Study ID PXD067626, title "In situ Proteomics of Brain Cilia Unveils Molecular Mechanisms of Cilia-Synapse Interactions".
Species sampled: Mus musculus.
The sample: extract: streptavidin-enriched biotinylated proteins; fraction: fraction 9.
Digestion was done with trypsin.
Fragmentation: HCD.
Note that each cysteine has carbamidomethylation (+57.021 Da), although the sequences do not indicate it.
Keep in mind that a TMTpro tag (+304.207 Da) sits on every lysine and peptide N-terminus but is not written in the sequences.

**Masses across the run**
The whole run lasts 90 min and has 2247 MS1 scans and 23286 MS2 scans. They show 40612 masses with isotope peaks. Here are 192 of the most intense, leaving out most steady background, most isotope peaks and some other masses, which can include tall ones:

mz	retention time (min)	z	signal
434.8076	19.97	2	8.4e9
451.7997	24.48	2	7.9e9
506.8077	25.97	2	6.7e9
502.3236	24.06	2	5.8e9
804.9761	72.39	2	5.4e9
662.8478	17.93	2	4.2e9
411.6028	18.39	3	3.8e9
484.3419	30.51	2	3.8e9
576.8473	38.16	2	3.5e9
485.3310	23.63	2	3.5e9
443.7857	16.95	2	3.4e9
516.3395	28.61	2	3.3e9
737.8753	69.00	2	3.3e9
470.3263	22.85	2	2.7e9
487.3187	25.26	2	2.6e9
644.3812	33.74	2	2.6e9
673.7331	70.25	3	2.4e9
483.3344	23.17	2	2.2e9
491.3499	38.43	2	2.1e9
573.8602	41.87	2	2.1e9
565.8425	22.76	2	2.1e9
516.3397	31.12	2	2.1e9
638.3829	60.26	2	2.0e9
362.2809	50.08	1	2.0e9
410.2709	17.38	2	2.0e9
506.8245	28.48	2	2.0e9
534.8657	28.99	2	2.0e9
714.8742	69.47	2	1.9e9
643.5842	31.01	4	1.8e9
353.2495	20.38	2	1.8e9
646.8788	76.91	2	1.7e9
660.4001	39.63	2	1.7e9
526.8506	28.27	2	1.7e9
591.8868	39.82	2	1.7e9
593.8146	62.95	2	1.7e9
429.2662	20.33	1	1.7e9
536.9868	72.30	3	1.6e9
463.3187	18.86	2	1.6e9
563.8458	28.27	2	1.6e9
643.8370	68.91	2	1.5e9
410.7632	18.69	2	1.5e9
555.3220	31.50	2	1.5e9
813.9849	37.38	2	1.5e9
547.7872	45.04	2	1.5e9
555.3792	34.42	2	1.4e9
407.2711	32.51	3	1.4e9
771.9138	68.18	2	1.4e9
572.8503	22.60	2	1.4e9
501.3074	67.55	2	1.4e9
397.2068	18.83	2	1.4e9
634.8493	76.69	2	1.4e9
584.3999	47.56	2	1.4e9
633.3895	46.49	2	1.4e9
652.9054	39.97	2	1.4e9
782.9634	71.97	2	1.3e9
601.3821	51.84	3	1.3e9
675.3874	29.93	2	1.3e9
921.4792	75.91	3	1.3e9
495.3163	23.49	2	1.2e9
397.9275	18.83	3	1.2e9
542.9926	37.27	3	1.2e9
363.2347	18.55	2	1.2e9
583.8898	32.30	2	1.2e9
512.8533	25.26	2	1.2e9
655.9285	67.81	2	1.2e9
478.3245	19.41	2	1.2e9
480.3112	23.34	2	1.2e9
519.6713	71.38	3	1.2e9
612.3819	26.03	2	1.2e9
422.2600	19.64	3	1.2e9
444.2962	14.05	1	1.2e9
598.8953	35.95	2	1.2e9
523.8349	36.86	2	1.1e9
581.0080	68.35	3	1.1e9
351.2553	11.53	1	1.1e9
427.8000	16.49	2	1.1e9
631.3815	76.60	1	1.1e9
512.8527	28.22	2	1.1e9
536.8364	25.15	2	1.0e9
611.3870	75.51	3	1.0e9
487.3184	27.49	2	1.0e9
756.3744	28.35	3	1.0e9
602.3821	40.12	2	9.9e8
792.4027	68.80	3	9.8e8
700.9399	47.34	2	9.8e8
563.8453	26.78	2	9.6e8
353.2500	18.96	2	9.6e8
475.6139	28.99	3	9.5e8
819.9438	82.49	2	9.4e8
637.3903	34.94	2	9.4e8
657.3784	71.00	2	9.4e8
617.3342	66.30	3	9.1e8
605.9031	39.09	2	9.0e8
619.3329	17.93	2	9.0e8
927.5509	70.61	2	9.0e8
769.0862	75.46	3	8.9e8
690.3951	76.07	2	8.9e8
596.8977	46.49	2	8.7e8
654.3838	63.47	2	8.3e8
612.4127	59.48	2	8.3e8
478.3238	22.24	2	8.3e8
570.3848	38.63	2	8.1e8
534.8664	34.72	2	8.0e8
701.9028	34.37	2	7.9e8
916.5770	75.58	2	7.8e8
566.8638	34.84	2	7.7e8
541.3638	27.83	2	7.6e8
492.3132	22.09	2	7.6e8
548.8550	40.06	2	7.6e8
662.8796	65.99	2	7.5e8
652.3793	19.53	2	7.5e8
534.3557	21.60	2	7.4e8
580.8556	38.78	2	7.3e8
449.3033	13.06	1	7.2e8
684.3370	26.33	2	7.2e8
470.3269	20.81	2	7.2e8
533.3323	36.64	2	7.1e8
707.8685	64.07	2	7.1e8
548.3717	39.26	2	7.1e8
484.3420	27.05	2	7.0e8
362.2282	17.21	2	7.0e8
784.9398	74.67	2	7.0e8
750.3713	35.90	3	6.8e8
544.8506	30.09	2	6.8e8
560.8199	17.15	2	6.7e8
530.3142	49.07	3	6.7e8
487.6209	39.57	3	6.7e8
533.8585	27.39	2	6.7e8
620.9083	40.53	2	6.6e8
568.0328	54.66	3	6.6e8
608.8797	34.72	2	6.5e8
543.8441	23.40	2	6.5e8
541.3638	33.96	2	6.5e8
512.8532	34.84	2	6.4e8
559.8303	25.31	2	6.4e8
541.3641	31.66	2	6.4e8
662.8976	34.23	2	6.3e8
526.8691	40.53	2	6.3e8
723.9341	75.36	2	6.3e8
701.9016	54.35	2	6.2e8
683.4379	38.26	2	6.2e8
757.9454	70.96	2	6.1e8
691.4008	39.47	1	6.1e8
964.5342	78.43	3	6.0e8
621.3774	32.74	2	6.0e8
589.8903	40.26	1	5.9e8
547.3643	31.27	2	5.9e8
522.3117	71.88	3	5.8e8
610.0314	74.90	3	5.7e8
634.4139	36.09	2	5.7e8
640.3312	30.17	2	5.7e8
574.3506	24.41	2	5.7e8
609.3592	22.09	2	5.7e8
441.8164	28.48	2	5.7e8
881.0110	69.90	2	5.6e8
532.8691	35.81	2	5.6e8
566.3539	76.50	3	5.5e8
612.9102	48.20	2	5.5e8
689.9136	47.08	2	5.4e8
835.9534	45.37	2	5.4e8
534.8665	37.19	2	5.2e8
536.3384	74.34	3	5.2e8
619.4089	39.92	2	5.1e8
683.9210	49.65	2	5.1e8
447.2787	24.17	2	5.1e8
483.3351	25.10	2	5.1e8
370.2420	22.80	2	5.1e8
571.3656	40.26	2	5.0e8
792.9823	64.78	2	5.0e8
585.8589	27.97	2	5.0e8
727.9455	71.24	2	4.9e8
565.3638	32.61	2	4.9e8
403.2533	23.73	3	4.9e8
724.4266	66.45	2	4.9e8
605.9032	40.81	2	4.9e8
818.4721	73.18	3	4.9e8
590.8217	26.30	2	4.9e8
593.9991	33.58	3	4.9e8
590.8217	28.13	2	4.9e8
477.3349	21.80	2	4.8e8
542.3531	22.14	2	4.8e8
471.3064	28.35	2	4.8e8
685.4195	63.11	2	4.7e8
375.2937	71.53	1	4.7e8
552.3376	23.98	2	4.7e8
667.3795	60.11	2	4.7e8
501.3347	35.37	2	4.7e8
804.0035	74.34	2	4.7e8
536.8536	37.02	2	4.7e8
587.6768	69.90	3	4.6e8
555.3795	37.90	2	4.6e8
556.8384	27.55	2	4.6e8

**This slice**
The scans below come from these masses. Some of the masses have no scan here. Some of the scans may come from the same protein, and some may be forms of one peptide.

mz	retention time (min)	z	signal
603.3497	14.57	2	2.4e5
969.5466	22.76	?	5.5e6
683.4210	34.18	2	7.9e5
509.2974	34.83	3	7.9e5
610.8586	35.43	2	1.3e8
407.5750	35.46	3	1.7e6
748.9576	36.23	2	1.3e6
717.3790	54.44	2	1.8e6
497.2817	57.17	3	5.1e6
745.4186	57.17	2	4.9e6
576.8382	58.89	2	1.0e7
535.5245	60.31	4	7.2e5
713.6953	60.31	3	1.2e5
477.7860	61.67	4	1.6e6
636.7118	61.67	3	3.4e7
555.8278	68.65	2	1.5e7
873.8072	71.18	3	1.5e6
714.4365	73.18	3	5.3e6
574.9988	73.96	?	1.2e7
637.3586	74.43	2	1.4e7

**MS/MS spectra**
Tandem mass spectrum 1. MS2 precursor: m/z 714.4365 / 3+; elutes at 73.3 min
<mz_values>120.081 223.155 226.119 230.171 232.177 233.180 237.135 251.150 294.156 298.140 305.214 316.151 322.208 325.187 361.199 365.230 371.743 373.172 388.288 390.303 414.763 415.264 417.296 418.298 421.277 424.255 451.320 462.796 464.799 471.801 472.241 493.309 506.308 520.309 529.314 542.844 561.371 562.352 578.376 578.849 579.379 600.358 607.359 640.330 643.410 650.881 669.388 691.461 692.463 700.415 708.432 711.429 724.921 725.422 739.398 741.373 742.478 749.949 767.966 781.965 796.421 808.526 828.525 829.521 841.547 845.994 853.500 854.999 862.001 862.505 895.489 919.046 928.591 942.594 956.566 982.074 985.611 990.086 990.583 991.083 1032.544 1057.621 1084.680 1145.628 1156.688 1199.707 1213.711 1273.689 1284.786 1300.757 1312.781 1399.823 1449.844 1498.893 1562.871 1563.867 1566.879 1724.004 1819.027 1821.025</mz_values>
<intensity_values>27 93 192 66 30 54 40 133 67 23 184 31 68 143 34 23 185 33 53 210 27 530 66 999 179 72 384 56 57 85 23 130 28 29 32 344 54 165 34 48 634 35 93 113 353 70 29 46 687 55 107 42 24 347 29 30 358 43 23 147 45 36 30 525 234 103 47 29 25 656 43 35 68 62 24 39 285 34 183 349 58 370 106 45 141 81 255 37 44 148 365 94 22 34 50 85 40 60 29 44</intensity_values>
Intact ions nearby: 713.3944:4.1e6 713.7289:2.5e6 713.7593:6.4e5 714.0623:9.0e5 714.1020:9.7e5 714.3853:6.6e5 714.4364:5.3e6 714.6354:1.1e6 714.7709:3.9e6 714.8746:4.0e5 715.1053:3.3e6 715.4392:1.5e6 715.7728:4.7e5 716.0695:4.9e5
Leading candidate: LPQVVTDVGVHLQK
ID confidence: confident, 99%
Source protein: Volume-regulated anion channel subunit LRRC8A (Lrrc8a, Q80WG5)
Matched peaks:
- 223.155: int(HL-CO)
- 226.119: int(PQ)
- 237.135: int(VH)
- 251.150: int(HL)
- 294.156: int(GVH)
- 298.140: int(VTD-H2O)
- 305.214: tag ion
- 316.151: int(VTD)
- 325.187: int(PQV)
- 373.172: int(TDVG)
- 390.303: a_1
- 415.264: y_4++
- 418.298: b_1
- 424.255: int(PQVV)
- 451.320: y_1
- 464.799: y_5++
- 493.309: y_6++
- 542.844: y_7++
- 561.371: y_2-H2O
- 562.352: y_2-NH3
- 579.379: y_2
- 600.358: y_8++
- 640.330: int(PQVVTD)
- 643.410: b_3
- 650.881: y_9++
- 692.463: y_3
- 700.415: y_10++
- 708.432: precursor-H2O+++
- 725.422: b_11++
- 742.478: b_4
- 749.949: y_11++
- 781.965: b_12++
- 829.521: y_4
- 841.547: b_5
- 845.994: b_13++
- 853.500: y_13-H2O++
- 862.505: y_13++
- 928.591: y_5
- 942.594: b_6
- 985.611: y_6
- 1057.621: b_7
- 1084.680: y_7
- 1156.688: b_8
- 1199.707: y_8
- 1213.711: b_9
- 1284.786: a_10
- 1300.757: y_9
- 1312.781: b_10
- 1399.823: y_10
- 1449.844: b_11
- 1498.893: y_11
- 1724.004: y_13

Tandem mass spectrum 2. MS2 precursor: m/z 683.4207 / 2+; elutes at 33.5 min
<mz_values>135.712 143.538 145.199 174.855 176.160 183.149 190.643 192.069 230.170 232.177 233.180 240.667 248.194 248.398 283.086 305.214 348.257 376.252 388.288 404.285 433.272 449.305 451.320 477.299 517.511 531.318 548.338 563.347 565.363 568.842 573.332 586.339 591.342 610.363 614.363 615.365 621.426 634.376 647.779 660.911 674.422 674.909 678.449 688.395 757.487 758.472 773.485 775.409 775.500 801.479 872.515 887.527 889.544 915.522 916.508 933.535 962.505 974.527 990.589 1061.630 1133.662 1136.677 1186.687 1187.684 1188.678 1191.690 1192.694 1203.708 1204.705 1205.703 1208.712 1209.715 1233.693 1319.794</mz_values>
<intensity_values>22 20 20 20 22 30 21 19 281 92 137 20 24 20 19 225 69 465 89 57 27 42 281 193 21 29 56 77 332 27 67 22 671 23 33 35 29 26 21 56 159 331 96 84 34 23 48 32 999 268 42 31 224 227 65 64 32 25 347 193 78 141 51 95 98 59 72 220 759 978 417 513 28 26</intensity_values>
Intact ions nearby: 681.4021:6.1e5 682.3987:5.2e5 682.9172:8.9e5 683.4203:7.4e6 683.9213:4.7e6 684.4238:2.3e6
Leading candidate: ATNPLNK
ID confidence: confident, 99%
Source protein: ADP-ribosylation factor-binding protein GGA1 (Gga1, Q8R0H9)
Matched peaks:
- 305.214: tag ion
- 348.257: a_1
- 376.252: b_1
- 449.305: a_2
- 451.320: y_1
- 477.299: b_2
- 548.338: y_2-NH3
- 563.347: a_3
- 565.363: y_2
- 573.332: b_3-H2O
- 591.342: b_3
- 674.422: precursor-H2O++
- 674.909: precursor-NH3++
- 678.449: y_3
- 688.395: b_4
- 757.487: y_4-H2O
- 758.472: y_4-NH3
- 773.485: a_5
- 775.500: y_4
- 801.479: b_5
- 872.515: y_5-NH3
- 887.527: a_6
- 889.544: y_5
- 915.522: b_6
- 990.589: y_6

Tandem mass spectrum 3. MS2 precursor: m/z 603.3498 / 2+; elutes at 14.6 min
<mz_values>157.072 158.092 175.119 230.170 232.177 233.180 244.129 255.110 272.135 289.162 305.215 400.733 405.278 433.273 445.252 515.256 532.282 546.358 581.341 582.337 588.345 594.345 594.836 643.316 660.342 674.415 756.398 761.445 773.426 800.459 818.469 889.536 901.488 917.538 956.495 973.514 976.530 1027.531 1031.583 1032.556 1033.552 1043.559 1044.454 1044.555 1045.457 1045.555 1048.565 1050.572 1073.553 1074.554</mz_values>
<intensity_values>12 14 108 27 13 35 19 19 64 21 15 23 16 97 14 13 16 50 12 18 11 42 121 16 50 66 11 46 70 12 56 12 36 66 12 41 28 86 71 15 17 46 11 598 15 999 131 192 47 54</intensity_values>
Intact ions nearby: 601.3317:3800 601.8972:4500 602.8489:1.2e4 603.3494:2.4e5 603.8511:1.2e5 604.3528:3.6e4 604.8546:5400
Leading candidate: QLQSGVNR
ID confidence: confident, 99%
Source protein: Cytoplasmic dynein 1 heavy chain 1 (Dync1h1, Q9JHU4)
Matched peaks:
- 158.092: y_1-NH3
- 175.119: y_1
- 244.129: int(SGV)
- 272.135: y_2-NH3
- 289.162: y_2
- 305.215: tag ion
- 405.278: a_1
- 433.273: b_1
- 445.252: y_4
- 515.256: y_5-NH3
- 532.282: y_5
- 546.358: b_2
- 594.345: precursor-H2O++
- 594.836: precursor-NH3++
- 643.316: y_6-NH3
- 660.342: y_6
- 674.415: b_3
- 756.398: y_7-NH3
- 761.445: b_4
- 773.426: y_7
- 800.459: b_5-H2O
- 818.469: b_5
- 889.536: a_6
- 917.538: b_6
- 1031.583: b_7

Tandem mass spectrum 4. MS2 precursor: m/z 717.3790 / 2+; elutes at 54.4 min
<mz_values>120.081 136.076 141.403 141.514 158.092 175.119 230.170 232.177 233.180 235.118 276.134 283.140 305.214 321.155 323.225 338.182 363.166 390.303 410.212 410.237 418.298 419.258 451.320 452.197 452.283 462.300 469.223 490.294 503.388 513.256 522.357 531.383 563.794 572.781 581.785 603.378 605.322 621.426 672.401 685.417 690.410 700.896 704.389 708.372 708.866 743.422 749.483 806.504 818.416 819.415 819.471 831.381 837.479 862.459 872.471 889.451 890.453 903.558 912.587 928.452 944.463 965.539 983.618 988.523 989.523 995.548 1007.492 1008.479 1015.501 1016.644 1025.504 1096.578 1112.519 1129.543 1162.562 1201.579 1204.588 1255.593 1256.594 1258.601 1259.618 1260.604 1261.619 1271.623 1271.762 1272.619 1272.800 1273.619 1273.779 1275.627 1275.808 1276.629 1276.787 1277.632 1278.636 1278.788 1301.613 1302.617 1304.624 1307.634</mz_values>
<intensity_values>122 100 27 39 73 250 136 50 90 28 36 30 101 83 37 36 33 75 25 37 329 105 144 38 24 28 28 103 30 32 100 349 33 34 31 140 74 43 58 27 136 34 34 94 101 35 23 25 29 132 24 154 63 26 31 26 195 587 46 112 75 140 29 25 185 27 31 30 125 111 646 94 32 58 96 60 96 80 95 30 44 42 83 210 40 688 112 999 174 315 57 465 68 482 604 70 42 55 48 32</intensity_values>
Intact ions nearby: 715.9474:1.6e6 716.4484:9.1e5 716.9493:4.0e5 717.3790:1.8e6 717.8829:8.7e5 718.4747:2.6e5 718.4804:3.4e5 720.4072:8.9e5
Leading candidate: NAISFQMYR
ID confidence: confident, 99%
Source protein: Enoyl-CoA delta isomerase 2 (Eci2, Q9WUR2)
Matched peaks:
- 120.081: immonium F
- 136.076: immonium Y
- 158.092: y_1-NH3
- 175.119: y_1
- 305.214: tag ion
- 321.155: y_2-NH3
- 338.182: y_2
- 419.258: b_1
- 452.197: y_3-NH3
- 462.300: a_2
- 469.223: y_3
- 490.294: b_2
- 603.378: b_3
- 672.401: b_4-H2O
- 690.410: b_4
- 708.372: precursor-H2O++
- 708.866: precursor-NH3++
- 819.471: b_5-H2O
- 831.381: y_6
- 837.479: b_5
- 944.463: y_7
- 965.539: b_6
- 1015.501: y_8
- 1096.578: b_7

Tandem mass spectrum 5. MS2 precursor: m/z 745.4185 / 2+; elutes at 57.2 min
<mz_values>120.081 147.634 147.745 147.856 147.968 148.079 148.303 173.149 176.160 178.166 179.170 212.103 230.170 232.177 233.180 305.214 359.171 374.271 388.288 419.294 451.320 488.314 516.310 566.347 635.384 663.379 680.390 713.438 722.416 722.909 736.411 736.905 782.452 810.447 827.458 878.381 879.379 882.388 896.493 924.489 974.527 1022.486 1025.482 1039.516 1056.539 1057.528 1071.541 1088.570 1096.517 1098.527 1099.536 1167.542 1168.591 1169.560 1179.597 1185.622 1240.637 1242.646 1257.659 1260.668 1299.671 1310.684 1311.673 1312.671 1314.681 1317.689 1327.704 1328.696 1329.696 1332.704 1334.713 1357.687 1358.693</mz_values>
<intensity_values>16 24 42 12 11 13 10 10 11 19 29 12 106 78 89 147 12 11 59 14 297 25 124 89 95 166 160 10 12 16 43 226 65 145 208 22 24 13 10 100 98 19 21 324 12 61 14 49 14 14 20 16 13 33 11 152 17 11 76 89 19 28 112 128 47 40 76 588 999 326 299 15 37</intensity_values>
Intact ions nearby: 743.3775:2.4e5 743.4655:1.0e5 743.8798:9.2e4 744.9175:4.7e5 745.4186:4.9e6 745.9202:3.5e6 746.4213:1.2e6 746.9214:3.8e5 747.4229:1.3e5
Leading candidate: PNFFNDK
ID confidence: confident, 99%
Source protein: 5'-nucleotidase domain-containing protein 3 (Nt5dc3, Q3UHB1)
Matched peaks:
- 120.081: immonium F
- 305.214: tag ion
- 374.271: a_1
- 451.320: y_1
- 488.314: a_2
- 516.310: b_2
- 566.347: y_2
- 635.384: a_3
- 663.379: b_3
- 680.390: y_3
- 736.411: precursor-H2O++
- 736.905: precursor-NH3++
- 782.452: a_4
- 810.447: b_4
- 827.458: y_4
- 896.493: a_5
- 924.489: b_5
- 974.527: y_5
- 1022.486: b_6-NH3
- 1039.516: b_6
- 1071.541: y_6-NH3
- 1088.570: y_6

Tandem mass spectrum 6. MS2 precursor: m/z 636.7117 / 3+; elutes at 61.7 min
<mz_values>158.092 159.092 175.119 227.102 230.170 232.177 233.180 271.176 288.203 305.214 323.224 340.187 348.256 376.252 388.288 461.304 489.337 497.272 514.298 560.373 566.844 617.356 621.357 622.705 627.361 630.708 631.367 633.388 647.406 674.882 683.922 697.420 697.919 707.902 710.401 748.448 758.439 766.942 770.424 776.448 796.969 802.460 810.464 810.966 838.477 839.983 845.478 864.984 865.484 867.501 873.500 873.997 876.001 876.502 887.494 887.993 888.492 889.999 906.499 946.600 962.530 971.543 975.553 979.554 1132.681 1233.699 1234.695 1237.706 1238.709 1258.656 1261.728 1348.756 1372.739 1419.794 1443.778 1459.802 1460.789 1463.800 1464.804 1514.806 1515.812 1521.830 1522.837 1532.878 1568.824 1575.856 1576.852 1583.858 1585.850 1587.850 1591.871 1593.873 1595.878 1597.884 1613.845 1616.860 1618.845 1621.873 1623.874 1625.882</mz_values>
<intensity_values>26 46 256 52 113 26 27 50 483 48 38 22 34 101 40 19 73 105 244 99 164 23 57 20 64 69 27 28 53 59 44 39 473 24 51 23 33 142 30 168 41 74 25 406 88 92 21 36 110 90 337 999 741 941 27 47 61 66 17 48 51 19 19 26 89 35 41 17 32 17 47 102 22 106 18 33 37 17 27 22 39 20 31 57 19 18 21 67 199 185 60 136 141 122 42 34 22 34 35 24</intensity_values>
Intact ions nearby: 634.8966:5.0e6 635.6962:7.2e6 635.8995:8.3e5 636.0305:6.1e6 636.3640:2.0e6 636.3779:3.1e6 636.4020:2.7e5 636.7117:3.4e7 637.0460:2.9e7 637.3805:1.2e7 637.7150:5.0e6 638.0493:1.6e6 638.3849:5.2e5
Leading candidate: ALASEWKPEIR
ID confidence: confident, 99%
Source protein: Neural cell adhesion molecule 1 (Ncam1, P13595)
Matched peaks:
- 158.092: y_1-NH3
- 159.092: immonium W
- 175.119: y_1
- 271.176: y_2-NH3
- 288.203: y_2
- 305.214: tag ion
- 340.187: int(PEI)
- 348.256: a_1
- 376.252: b_1
- 489.337: b_2
- 497.272: y_4-NH3
- 514.298: y_4
- 560.373: b_3
- 566.844: y_6++
- 630.708: precursor-H2O+++
- 631.367: y_7++
- 647.406: b_4
- 674.882: y_8++
- 697.919: b_7++
- 710.401: y_9++
- 748.448: a_5
- 758.439: b_5-H2O
- 766.942: y_10++
- 776.448: b_5
- 802.460: b_9-NH3++
- 810.966: b_9++
- 867.501: b_10++
- 946.600: y_5
- 962.530: b_6
- 1132.681: y_6
- 1261.728: y_7
- 1348.756: y_8
- 1419.794: y_9
- 1532.878: y_10

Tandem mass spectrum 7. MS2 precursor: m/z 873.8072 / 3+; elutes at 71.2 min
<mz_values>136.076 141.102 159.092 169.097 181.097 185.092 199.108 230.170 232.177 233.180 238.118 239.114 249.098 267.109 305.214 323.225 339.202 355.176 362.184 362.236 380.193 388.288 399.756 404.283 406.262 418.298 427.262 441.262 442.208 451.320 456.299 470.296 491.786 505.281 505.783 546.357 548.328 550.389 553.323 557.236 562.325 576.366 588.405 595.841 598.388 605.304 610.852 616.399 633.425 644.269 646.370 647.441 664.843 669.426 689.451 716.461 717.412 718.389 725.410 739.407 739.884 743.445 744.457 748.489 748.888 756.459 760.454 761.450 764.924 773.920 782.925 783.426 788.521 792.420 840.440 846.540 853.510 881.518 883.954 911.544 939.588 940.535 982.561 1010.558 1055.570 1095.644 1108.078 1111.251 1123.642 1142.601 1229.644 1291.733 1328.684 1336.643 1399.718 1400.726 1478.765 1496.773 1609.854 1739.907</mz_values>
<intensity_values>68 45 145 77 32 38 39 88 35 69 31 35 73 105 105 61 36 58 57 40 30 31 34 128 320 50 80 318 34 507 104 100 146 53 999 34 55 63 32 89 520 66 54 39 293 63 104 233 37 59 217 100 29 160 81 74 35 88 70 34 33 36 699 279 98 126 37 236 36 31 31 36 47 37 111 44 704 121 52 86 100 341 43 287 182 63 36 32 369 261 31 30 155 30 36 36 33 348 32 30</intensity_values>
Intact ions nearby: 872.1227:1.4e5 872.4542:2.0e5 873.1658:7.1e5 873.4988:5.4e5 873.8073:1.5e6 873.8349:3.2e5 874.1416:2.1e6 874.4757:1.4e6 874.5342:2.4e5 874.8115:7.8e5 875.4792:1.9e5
Leading candidate: TPLQHELPAWSDSPSAFK
ID confidence: confident, 99%
Source protein: 5'-nucleotidase domain-containing protein 3 (Nt5dc3, Q3UHB1)
Matched peaks:
- 141.102: int(PA-CO)
- 159.092: immonium W
- 169.097: int(PA)
- 185.092: int(SP)
- 239.114: int(HE-CO)
- 249.098: int(HE-H2O)
- 267.109: int(HE)
- 305.214: tag ion
- 339.202: int(PLQ)
- 355.176: int(PAW)
- 362.184: int(HEL-H2O)
- 380.193: int(HEL)
- 406.262: b_1
- 427.262: y_5++
- 441.262: b_5++
- 442.208: int(PAWS)
- 451.320: y_1
- 505.783: b_6++
- 553.323: b_7-H2O++
- 557.236: int(PAWSD)
- 562.325: b_7++
- 588.405: a_3
- 598.388: y_2
- 605.304: int(PLQHE)
- 610.852: b_8++
- 616.399: b_3
- 644.269: int(PAWSDS)
- 646.370: b_9++
- 664.843: y_9++
- 669.426: y_3
- 716.461: a_4
- 718.389: int(PLQHEL)
- 739.407: b_10++
- 739.884: y_11-H2O++
- 744.457: b_4
- 748.888: y_11++
- 756.459: y_4
- 773.920: b_11-H2O++
- 782.925: b_11++
- 783.426: b_11++ isotope
- 840.440: b_12++
- 853.510: y_5
- 881.518: b_5
- 883.954: b_13++
- 940.535: y_6
- 982.561: a_6
- 1010.558: b_6
- 1055.570: y_7
- 1095.644: a_7
- 1123.642: b_7
- 1142.601: y_8
- 1291.733: b_9
- 1328.684: y_9
- 1399.718: y_10
- 1400.726: y_10 isotope
- 1478.765: y_11-H2O
- 1496.773: y_11
- 1609.854: y_12

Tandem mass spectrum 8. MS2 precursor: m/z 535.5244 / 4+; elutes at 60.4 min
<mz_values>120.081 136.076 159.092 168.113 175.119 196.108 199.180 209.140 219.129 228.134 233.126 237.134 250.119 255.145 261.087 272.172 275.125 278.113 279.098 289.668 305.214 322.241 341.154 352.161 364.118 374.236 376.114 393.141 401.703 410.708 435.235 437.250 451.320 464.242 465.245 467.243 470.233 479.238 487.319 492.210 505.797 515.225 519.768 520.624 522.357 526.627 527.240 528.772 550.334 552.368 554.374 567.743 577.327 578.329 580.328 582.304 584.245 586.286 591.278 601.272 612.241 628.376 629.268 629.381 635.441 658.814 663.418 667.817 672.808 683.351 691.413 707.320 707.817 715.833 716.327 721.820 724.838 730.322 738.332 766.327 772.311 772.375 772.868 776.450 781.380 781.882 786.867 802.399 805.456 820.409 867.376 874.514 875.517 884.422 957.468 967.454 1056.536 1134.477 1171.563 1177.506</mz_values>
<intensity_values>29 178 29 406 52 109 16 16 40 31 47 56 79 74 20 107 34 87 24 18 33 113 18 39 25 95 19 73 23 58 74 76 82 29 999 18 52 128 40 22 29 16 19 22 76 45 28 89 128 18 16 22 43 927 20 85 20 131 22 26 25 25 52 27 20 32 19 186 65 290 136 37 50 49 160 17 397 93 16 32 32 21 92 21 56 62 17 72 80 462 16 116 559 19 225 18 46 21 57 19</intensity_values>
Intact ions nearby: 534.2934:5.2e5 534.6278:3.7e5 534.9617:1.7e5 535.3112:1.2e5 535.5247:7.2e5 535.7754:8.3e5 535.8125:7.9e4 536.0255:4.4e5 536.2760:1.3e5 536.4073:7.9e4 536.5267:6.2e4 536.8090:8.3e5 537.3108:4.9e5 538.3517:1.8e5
Leading candidate: CLLNYDVHHTFYPR
ID confidence: confident, 99%
Source protein: 5'-nucleotidase domain-containing protein 3 (Nt5dc3, Q3UHB1)
Matched peaks:
- 120.081: immonium F
- 136.076: immonium Y
- 175.119: y_1
- 209.140: int(VH-CO)
- 228.134: int(LN)
- 237.134: int(VH)
- 250.119: int(NY-CO)
- 255.145: y_2-NH3
- 272.172: y_2
- 275.125: int(HH)
- 278.113: int(NY)
- 279.098: int(YD)
- 305.214: tag ion
- 352.161: int(DVH)
- 393.141: int(NYD)
- 401.703: y_6-H2O++
- 410.708: y_6++
- 435.235: y_3
- 437.250: a_1
- 465.245: b_1
- 470.233: y_7-H2O++
- 479.238: y_7++
- 492.210: int(NYDV)
- 515.225: int(YDVH)
- 519.768: y_8-H2O++
- 528.772: y_8++
- 550.334: a_2
- 578.329: b_2
- 582.304: y_4
- 586.286: y_9++
- 658.814: y_10-H2O++
- 663.418: a_3
- 667.817: y_10++
- 683.351: y_5
- 691.413: b_3
- 715.833: y_11-H2O++
- 716.327: y_11-NH3++
- 724.838: y_11++
- 772.375: y_12-H2O++
- 772.868: y_12-NH3++
- 781.380: y_12++
- 781.882: y_12++ isotope
- 802.399: y_6-H2O
- 805.456: b_4
- 820.409: y_6
- 957.468: y_7
- 1056.536: y_8
- 1171.563: y_9

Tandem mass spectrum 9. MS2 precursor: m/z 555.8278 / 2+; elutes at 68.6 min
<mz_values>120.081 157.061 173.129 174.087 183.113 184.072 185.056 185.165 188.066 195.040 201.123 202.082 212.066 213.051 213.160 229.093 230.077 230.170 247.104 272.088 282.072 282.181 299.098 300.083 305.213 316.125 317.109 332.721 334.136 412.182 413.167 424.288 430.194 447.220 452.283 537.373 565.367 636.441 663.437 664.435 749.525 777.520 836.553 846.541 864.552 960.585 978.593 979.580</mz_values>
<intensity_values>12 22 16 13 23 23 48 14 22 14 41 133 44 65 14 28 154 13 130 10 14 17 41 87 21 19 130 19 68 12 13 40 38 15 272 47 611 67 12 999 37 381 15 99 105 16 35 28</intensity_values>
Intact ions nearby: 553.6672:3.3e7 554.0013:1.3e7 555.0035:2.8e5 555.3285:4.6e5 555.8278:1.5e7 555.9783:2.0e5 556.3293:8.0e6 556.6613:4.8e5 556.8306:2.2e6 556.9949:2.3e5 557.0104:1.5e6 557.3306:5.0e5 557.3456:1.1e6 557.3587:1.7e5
Leading candidate: FIVLSNN
ID confidence: confident, 99%
Source protein: Neural cell adhesion molecule 1 (Ncam1, P13595)
Matched peaks:
- 120.081: immonium F
- 173.129: int(LS-CO)
- 174.087: int(SN-CO)
- 183.113: int(LS-H2O)
- 184.072: int(SN-H2O)
- 185.165: int(IV-CO)
- 201.123: int(LS)
- 202.082: int(SN)
- 213.160: int(IV)
- 229.093: y_2-H2O
- 230.077: y_2-NH3
- 247.104: y_2
- 305.213: tag ion
- 316.125: y_3-H2O
- 317.109: y_3-NH3
- 334.136: y_3
- 424.288: a_1
- 430.194: y_4-NH3
- 447.220: y_4
- 452.283: b_1
- 537.373: a_2
- 565.367: b_2
- 636.441: a_3
- 664.435: b_3
- 749.525: a_4
- 777.520: b_4
- 836.553: a_5
- 846.541: b_5-H2O
- 864.552: b_5
- 960.585: b_6-H2O
- 978.593: b_6

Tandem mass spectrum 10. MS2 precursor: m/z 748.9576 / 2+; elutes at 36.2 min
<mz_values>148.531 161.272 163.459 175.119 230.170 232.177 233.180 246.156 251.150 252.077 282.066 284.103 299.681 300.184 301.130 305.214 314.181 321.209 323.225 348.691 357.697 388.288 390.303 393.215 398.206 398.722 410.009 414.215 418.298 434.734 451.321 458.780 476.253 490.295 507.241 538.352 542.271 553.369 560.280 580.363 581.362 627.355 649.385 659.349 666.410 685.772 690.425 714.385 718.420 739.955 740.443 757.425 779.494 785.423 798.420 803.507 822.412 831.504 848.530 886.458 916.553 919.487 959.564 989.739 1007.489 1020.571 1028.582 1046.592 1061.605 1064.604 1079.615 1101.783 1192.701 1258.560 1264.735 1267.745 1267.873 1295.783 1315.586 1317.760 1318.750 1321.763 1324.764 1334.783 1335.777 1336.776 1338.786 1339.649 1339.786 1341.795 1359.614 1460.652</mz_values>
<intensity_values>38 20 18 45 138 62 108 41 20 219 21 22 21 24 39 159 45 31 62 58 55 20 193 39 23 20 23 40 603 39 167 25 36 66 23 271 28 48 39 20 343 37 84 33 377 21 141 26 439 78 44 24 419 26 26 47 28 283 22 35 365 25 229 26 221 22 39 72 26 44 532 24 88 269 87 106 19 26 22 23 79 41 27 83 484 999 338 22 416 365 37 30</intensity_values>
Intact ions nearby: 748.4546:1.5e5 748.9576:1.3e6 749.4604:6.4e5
Leading candidate: IYHLQSK
ID confidence: confident, 99%
Source protein: Phosphatidylinositol transfer protein alpha isoform (Pitpna, P53810)
Matched peaks:
- 251.150: int(HL)
- 301.130: int(YH)
- 305.214: tag ion
- 390.303: a_1
- 414.215: int(YHL)
- 418.298: b_1
- 451.321: y_1
- 458.780: y_5++
- 538.352: y_2
- 542.271: int(YHLQ)
- 553.369: a_2
- 581.362: b_2
- 649.385: y_3-NH3
- 666.410: y_3
- 690.425: a_3
- 718.420: b_3
- 739.955: precursor-H2O++
- 740.443: precursor-NH3++
- 779.494: y_4
- 803.507: a_4
- 831.504: b_4
- 916.553: y_5
- 959.564: b_5
- 1028.582: b_6-H2O
- 1046.592: b_6
- 1061.605: y_6-H2O
- 1079.615: y_6

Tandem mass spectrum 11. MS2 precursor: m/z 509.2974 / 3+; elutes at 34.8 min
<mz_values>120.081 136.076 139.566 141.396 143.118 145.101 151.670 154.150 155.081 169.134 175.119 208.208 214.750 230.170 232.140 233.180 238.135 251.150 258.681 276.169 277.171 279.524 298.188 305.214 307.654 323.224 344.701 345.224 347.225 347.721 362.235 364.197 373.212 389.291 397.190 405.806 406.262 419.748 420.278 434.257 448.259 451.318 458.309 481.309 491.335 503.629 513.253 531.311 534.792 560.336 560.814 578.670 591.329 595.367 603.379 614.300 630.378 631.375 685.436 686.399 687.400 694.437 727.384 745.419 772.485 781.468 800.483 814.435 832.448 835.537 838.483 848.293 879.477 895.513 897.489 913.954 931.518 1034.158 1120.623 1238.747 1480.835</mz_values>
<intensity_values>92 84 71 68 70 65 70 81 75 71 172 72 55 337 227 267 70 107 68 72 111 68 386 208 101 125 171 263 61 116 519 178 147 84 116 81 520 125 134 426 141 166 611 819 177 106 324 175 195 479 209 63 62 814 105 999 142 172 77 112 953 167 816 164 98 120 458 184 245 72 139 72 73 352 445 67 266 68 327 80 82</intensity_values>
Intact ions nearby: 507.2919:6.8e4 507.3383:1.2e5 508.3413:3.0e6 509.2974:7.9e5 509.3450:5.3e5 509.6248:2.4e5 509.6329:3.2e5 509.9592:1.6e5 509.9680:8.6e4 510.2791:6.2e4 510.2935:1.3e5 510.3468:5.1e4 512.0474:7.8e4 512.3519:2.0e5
Leading candidate: TPGAGGSVHLLGR
ID confidence: confident, 99%
Source protein: Formin-2 (Fmn2, Q9JL04)
Matched peaks:
- 175.119: y_1
- 232.140: y_2
- 298.188: y_5++
- 305.214: tag ion
- 345.224: y_3
- 347.721: y_6++
- 406.262: b_1
- 419.748: y_8++
- 448.259: y_9++
- 458.309: y_4
- 534.792: b_9++
- 560.336: b_3
- 560.814: y_12++
- 591.329: b_10++
- 595.367: y_5
- 603.379: a_4
- 631.375: b_4
- 694.437: y_6
- 745.419: b_6
- 781.468: y_7
- 814.435: b_7-H2O
- 832.448: b_7
- 838.483: y_8
- 895.513: y_9
- 931.518: b_8
- 1120.623: y_12

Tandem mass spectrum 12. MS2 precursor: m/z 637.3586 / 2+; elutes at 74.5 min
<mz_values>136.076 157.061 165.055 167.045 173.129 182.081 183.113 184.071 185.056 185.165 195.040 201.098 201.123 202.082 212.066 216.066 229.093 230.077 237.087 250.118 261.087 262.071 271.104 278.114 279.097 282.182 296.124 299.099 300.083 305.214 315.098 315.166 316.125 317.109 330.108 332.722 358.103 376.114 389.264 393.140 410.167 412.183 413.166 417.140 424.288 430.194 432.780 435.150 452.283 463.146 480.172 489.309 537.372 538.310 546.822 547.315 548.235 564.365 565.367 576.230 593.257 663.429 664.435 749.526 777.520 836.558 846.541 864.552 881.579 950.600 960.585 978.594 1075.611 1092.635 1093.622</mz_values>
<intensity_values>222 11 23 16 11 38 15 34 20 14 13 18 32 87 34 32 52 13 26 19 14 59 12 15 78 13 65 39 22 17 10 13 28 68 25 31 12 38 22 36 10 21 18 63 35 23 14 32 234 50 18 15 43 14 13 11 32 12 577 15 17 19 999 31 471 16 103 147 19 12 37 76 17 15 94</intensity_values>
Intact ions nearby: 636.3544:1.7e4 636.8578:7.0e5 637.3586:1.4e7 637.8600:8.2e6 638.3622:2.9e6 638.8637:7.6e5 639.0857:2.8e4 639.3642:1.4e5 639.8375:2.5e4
Relative to scan 9, the neutral mass is about 163.06 Da heavier. The peaks in common include scan 9's b_1, b_2, b_3, b_4, b_5 and b_6. Shifted by that mass: scan 9's y_2 to 410.167 (y_3 here).
Leading candidate: FIVLSNNY
ID confidence: confident, 99%
Source protein: Neural cell adhesion molecule 1 (Ncam1, P13595)
Matched peaks:
- 136.076: immonium Y
- 173.129: int(LS-CO)
- 182.081: y_1
- 183.113: int(LS-H2O)
- 184.071: int(SN-H2O)
- 201.098: int(NN-CO)
- 201.123: int(LS)
- 202.082: int(SN)
- 229.093: int(NN)
- 278.114: y_2-H2O
- 279.097: y_2-NH3
- 296.124: y_2
- 305.214: tag ion
- 315.166: int(LSN)
- 316.125: int(SNN)
- 393.140: y_3-NH3
- 410.167: y_3
- 424.288: a_1
- 452.283: b_1
- 480.172: y_4-NH3
- 537.372: a_2
- 565.367: b_2
- 593.257: y_5-NH3
- 664.435: b_3
- 749.526: a_4
- 777.520: b_4
- 836.558: a_5
- 846.541: b_5-H2O
- 864.552: b_5
- 950.600: a_6
- 960.585: b_6-H2O
- 978.594: b_6
- 1075.611: b_7-NH3
- 1092.635: b_7

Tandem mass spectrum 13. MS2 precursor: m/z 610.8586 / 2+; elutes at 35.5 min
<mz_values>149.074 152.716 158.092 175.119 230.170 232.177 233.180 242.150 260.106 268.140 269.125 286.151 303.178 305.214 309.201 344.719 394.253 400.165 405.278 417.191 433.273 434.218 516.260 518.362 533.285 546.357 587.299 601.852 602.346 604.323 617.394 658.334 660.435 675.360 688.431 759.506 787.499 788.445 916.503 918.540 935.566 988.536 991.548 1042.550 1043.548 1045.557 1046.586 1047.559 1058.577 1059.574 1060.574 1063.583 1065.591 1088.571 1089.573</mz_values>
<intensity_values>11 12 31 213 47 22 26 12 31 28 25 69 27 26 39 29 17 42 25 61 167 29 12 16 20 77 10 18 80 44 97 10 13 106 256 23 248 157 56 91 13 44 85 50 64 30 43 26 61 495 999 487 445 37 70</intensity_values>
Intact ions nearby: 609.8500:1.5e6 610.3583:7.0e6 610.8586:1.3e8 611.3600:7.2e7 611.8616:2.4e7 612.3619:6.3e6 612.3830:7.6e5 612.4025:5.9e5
Leading candidate: QIAAVMQR
ID confidence: confident, 99%
Source protein: Aspartate aminotransferase, cytoplasmic (Got1, P05201)
Matched peaks:
- 158.092: y_1-NH3
- 175.119: y_1
- 242.150: int(AAV)
- 286.151: y_2-NH3
- 303.178: y_2
- 305.214: tag ion
- 405.278: a_1
- 417.191: y_3-NH3
- 433.273: b_1
- 434.218: y_3
- 516.260: y_4-NH3
- 518.362: a_2
- 533.285: y_4
- 546.357: b_2
- 587.299: y_5-NH3
- 601.852: precursor-H2O++
- 602.346: precursor-NH3++
- 604.323: y_5
- 617.394: b_3
- 658.334: y_6-NH3
- 660.435: a_4
- 675.360: y_6
- 688.431: b_4
- 759.506: a_5
- 787.499: b_5
- 788.445: y_7
- 918.540: b_6

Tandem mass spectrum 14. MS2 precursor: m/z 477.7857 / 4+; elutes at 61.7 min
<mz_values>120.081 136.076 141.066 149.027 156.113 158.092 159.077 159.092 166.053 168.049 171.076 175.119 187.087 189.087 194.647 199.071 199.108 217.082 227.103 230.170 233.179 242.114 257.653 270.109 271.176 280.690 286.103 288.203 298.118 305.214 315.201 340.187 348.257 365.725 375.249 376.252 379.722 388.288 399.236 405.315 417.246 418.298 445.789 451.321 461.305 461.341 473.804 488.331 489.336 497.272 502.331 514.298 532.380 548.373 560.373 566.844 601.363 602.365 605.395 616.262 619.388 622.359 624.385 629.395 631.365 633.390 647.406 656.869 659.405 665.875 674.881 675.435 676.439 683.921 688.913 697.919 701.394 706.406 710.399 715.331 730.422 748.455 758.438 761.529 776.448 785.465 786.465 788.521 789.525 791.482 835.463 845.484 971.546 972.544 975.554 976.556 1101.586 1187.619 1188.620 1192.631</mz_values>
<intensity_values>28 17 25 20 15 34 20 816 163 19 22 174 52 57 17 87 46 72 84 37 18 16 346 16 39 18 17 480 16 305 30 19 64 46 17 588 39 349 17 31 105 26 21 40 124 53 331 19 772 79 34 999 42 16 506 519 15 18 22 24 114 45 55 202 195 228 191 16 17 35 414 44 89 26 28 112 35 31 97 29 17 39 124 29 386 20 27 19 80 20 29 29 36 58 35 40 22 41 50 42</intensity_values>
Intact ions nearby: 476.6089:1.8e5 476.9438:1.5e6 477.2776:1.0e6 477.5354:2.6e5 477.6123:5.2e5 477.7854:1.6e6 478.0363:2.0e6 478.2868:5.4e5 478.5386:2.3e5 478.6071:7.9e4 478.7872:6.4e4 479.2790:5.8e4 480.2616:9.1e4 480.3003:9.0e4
The same neutral mass as scan 6, in a different charge state and at about the same time. The peaks in common include scan 6's b_7++, y_1, y_2, y_4, y_6++, y_7++, y_8++ and y_9++.
Leading candidate: ALASEWKPEIR
ID confidence: confident, 99%
Source protein: Neural cell adhesion molecule 1 (Ncam1, P13595)
Matched peaks:
- 141.066: int(AS-H2O)
- 158.092: y_1-NH3
- 159.077: int(AS)
- 159.092: immonium W
- 175.119: y_1
- 189.087: int(SE-CO)
- 199.071: int(SE-H2O)
- 199.108: int(PE-CO)
- 217.082: int(SE)
- 227.103: int(PE)
- 257.653: y_4++
- 271.176: y_2-NH3
- 288.203: y_2
- 305.214: tag ion
- 340.187: int(PEI)
- 348.257: a_1
- 376.252: b_1
- 399.236: y_3-H2O
- 417.246: y_3
- 461.341: a_2
- 473.804: y_5++
- 489.336: b_2
- 497.272: y_4-NH3
- 514.298: y_4
- 532.380: a_3
- 560.373: b_3
- 566.844: y_6++
- 619.388: int(WK)
- 622.359: y_7-H2O++
- 629.395: b_4-H2O
- 631.365: y_7++
- 647.406: b_4
- 659.405: int(KPE)
- 665.875: y_8-H2O++
- 674.881: y_8++
- 688.913: b_7-H2O++
- 697.919: b_7++
- 701.394: y_9-H2O++
- 710.399: y_9++
- 748.455: a_5
- 758.438: b_5-H2O
- 776.448: b_5
- 835.463: int(SEWK)
- 845.484: int(EWKP)

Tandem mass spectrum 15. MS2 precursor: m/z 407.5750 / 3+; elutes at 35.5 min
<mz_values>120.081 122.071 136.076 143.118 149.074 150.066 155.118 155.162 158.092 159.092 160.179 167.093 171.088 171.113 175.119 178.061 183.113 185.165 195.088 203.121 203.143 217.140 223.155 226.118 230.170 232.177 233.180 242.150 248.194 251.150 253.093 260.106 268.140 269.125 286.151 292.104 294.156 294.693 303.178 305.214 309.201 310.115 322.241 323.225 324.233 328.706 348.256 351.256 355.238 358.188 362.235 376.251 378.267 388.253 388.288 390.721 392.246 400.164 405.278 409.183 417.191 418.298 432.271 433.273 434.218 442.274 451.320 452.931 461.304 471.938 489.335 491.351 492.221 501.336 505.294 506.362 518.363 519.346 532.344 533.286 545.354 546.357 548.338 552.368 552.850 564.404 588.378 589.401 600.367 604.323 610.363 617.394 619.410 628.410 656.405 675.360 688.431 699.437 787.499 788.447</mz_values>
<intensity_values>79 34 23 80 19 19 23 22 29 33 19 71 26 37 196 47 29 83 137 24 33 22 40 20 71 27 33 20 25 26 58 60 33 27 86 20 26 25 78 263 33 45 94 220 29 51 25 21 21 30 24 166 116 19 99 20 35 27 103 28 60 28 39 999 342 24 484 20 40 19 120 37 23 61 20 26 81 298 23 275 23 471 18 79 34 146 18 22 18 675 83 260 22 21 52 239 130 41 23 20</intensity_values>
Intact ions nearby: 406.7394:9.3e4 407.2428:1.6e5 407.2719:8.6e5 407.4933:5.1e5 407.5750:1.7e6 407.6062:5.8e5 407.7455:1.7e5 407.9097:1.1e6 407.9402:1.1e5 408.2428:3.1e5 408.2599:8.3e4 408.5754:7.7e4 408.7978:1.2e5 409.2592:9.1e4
The same neutral mass as scan 13, in a different charge state and at about the same time. Shared peaks include scan 13's b_5, y_1, y_2, y_3, y_4, y_5, y_6 and y_7.
Leading candidate: QIAAVMQR
ID confidence: confident, 99%
Source protein: Aspartate aminotransferase, cytoplasmic (Got1, P05201)
Matched peaks:
- 143.118: int(AV-CO)
- 158.092: y_1-NH3
- 171.113: int(AV)
- 175.119: y_1
- 242.150: int(AAV)
- 260.106: int(MQ)
- 286.151: y_2-NH3
- 303.178: y_2
- 305.214: tag ion
- 405.278: a_1
- 417.191: y_3-NH3
- 433.273: b_1
- 434.218: y_3
- 518.363: a_2
- 533.286: y_4
- 546.357: b_2
- 589.401: a_3
- 600.367: b_3-NH3
- 604.323: y_5
- 617.394: b_3
- 675.360: y_6
- 688.431: b_4
- 787.499: b_5
- 788.447: y_7

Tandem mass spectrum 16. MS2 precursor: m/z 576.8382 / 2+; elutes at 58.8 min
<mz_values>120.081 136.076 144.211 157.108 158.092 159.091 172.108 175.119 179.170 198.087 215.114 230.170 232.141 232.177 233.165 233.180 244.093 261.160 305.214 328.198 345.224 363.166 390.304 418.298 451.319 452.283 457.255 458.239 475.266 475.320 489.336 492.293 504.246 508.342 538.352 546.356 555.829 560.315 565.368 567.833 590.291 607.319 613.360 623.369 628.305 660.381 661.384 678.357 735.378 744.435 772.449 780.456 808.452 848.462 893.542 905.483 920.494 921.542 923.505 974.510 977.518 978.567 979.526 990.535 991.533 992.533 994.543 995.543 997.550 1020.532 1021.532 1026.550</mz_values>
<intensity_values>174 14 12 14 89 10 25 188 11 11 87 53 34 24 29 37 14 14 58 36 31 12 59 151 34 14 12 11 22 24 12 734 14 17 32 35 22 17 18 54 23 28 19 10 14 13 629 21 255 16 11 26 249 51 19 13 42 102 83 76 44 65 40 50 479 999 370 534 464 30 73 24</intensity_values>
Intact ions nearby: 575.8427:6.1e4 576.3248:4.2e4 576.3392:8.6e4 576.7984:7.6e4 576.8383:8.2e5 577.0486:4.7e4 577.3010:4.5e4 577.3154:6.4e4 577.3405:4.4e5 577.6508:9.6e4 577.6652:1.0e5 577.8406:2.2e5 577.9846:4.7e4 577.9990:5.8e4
Leading candidate: IGADFLGR
ID confidence: confident, 99%
Source protein: Aspartate aminotransferase, cytoplasmic (Got1, P05201)
Matched peaks:
- 120.081: immonium F
- 157.108: y_1-H2O
- 158.092: y_1-NH3
- 175.119: y_1
- 215.114: y_2-NH3
- 232.141: y_2
- 233.165: int(FL-CO)
- 244.093: int(GAD)
- 261.160: int(FL)
- 305.214: tag ion
- 328.198: y_3-NH3
- 345.224: y_3
- 390.304: a_1
- 418.298: b_1
- 475.266: y_4-NH3
- 475.320: b_2
- 492.293: y_4
- 546.356: b_3
- 567.833: precursor-H2O++
- 590.291: y_5-NH3
- 607.319: y_5
- 661.384: b_4
- 678.357: y_6
- 735.378: y_7
- 780.456: a_5
- 808.452: b_5
- 893.542: a_6
- 921.542: b_6
- 978.567: b_7

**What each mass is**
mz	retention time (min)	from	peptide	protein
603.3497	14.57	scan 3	QLQSGVNR	Dync1h1
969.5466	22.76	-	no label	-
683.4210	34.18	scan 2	ATNPLNK	Gga1
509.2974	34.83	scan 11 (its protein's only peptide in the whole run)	TPGAGGSVHLLGR	Fmn2 (rests on one peptide)
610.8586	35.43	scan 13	QIAAVMQR	Got1
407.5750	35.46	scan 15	QIAAVMQR	Got1
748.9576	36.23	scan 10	IYHLQSK	Pitpna
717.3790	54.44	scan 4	NAISFQMYR	Eci2
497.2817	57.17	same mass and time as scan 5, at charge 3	PNFFNDK	Nt5dc3
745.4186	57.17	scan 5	PNFFNDK	Nt5dc3
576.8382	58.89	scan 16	IGADFLGR	Got1
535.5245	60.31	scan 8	CLLNYDVHHTFYPR	Nt5dc3
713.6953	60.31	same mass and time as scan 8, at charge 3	CLLNYDVHHTFYPR	Nt5dc3
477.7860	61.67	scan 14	ALASEWKPEIR	Ncam1
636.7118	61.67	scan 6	ALASEWKPEIR	Ncam1
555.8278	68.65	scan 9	FIVLSNN	Ncam1
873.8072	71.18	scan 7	TPLQHELPAWSDSPSAFK	Nt5dc3
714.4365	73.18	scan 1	LPQVVTDVGVHLQK	Lrrc8a
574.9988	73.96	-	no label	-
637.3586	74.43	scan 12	FIVLSNNY	Ncam1

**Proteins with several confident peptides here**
- Scans 5, 7 and 8: 3 peptides of 5'-nucleotidase domain-containing protein 3 (Nt5dc3, Q3UHB1). These scans cover residues 330-336, 504-517 and 519-536 of its 546 residues.
- Scans 6, 9, 12 and 14: 3 peptides of Neural cell adhesion molecule 1 (Ncam1, P13595). These scans cover residues 166-173 and 641-651 of its 1115 residues.
- Scans 13, 15 and 16: 2 peptides of Aspartate aminotransferase, cytoplasmic (Got1, P05201). These scans cover residues 115-122 and 208-215 of its 413 residues.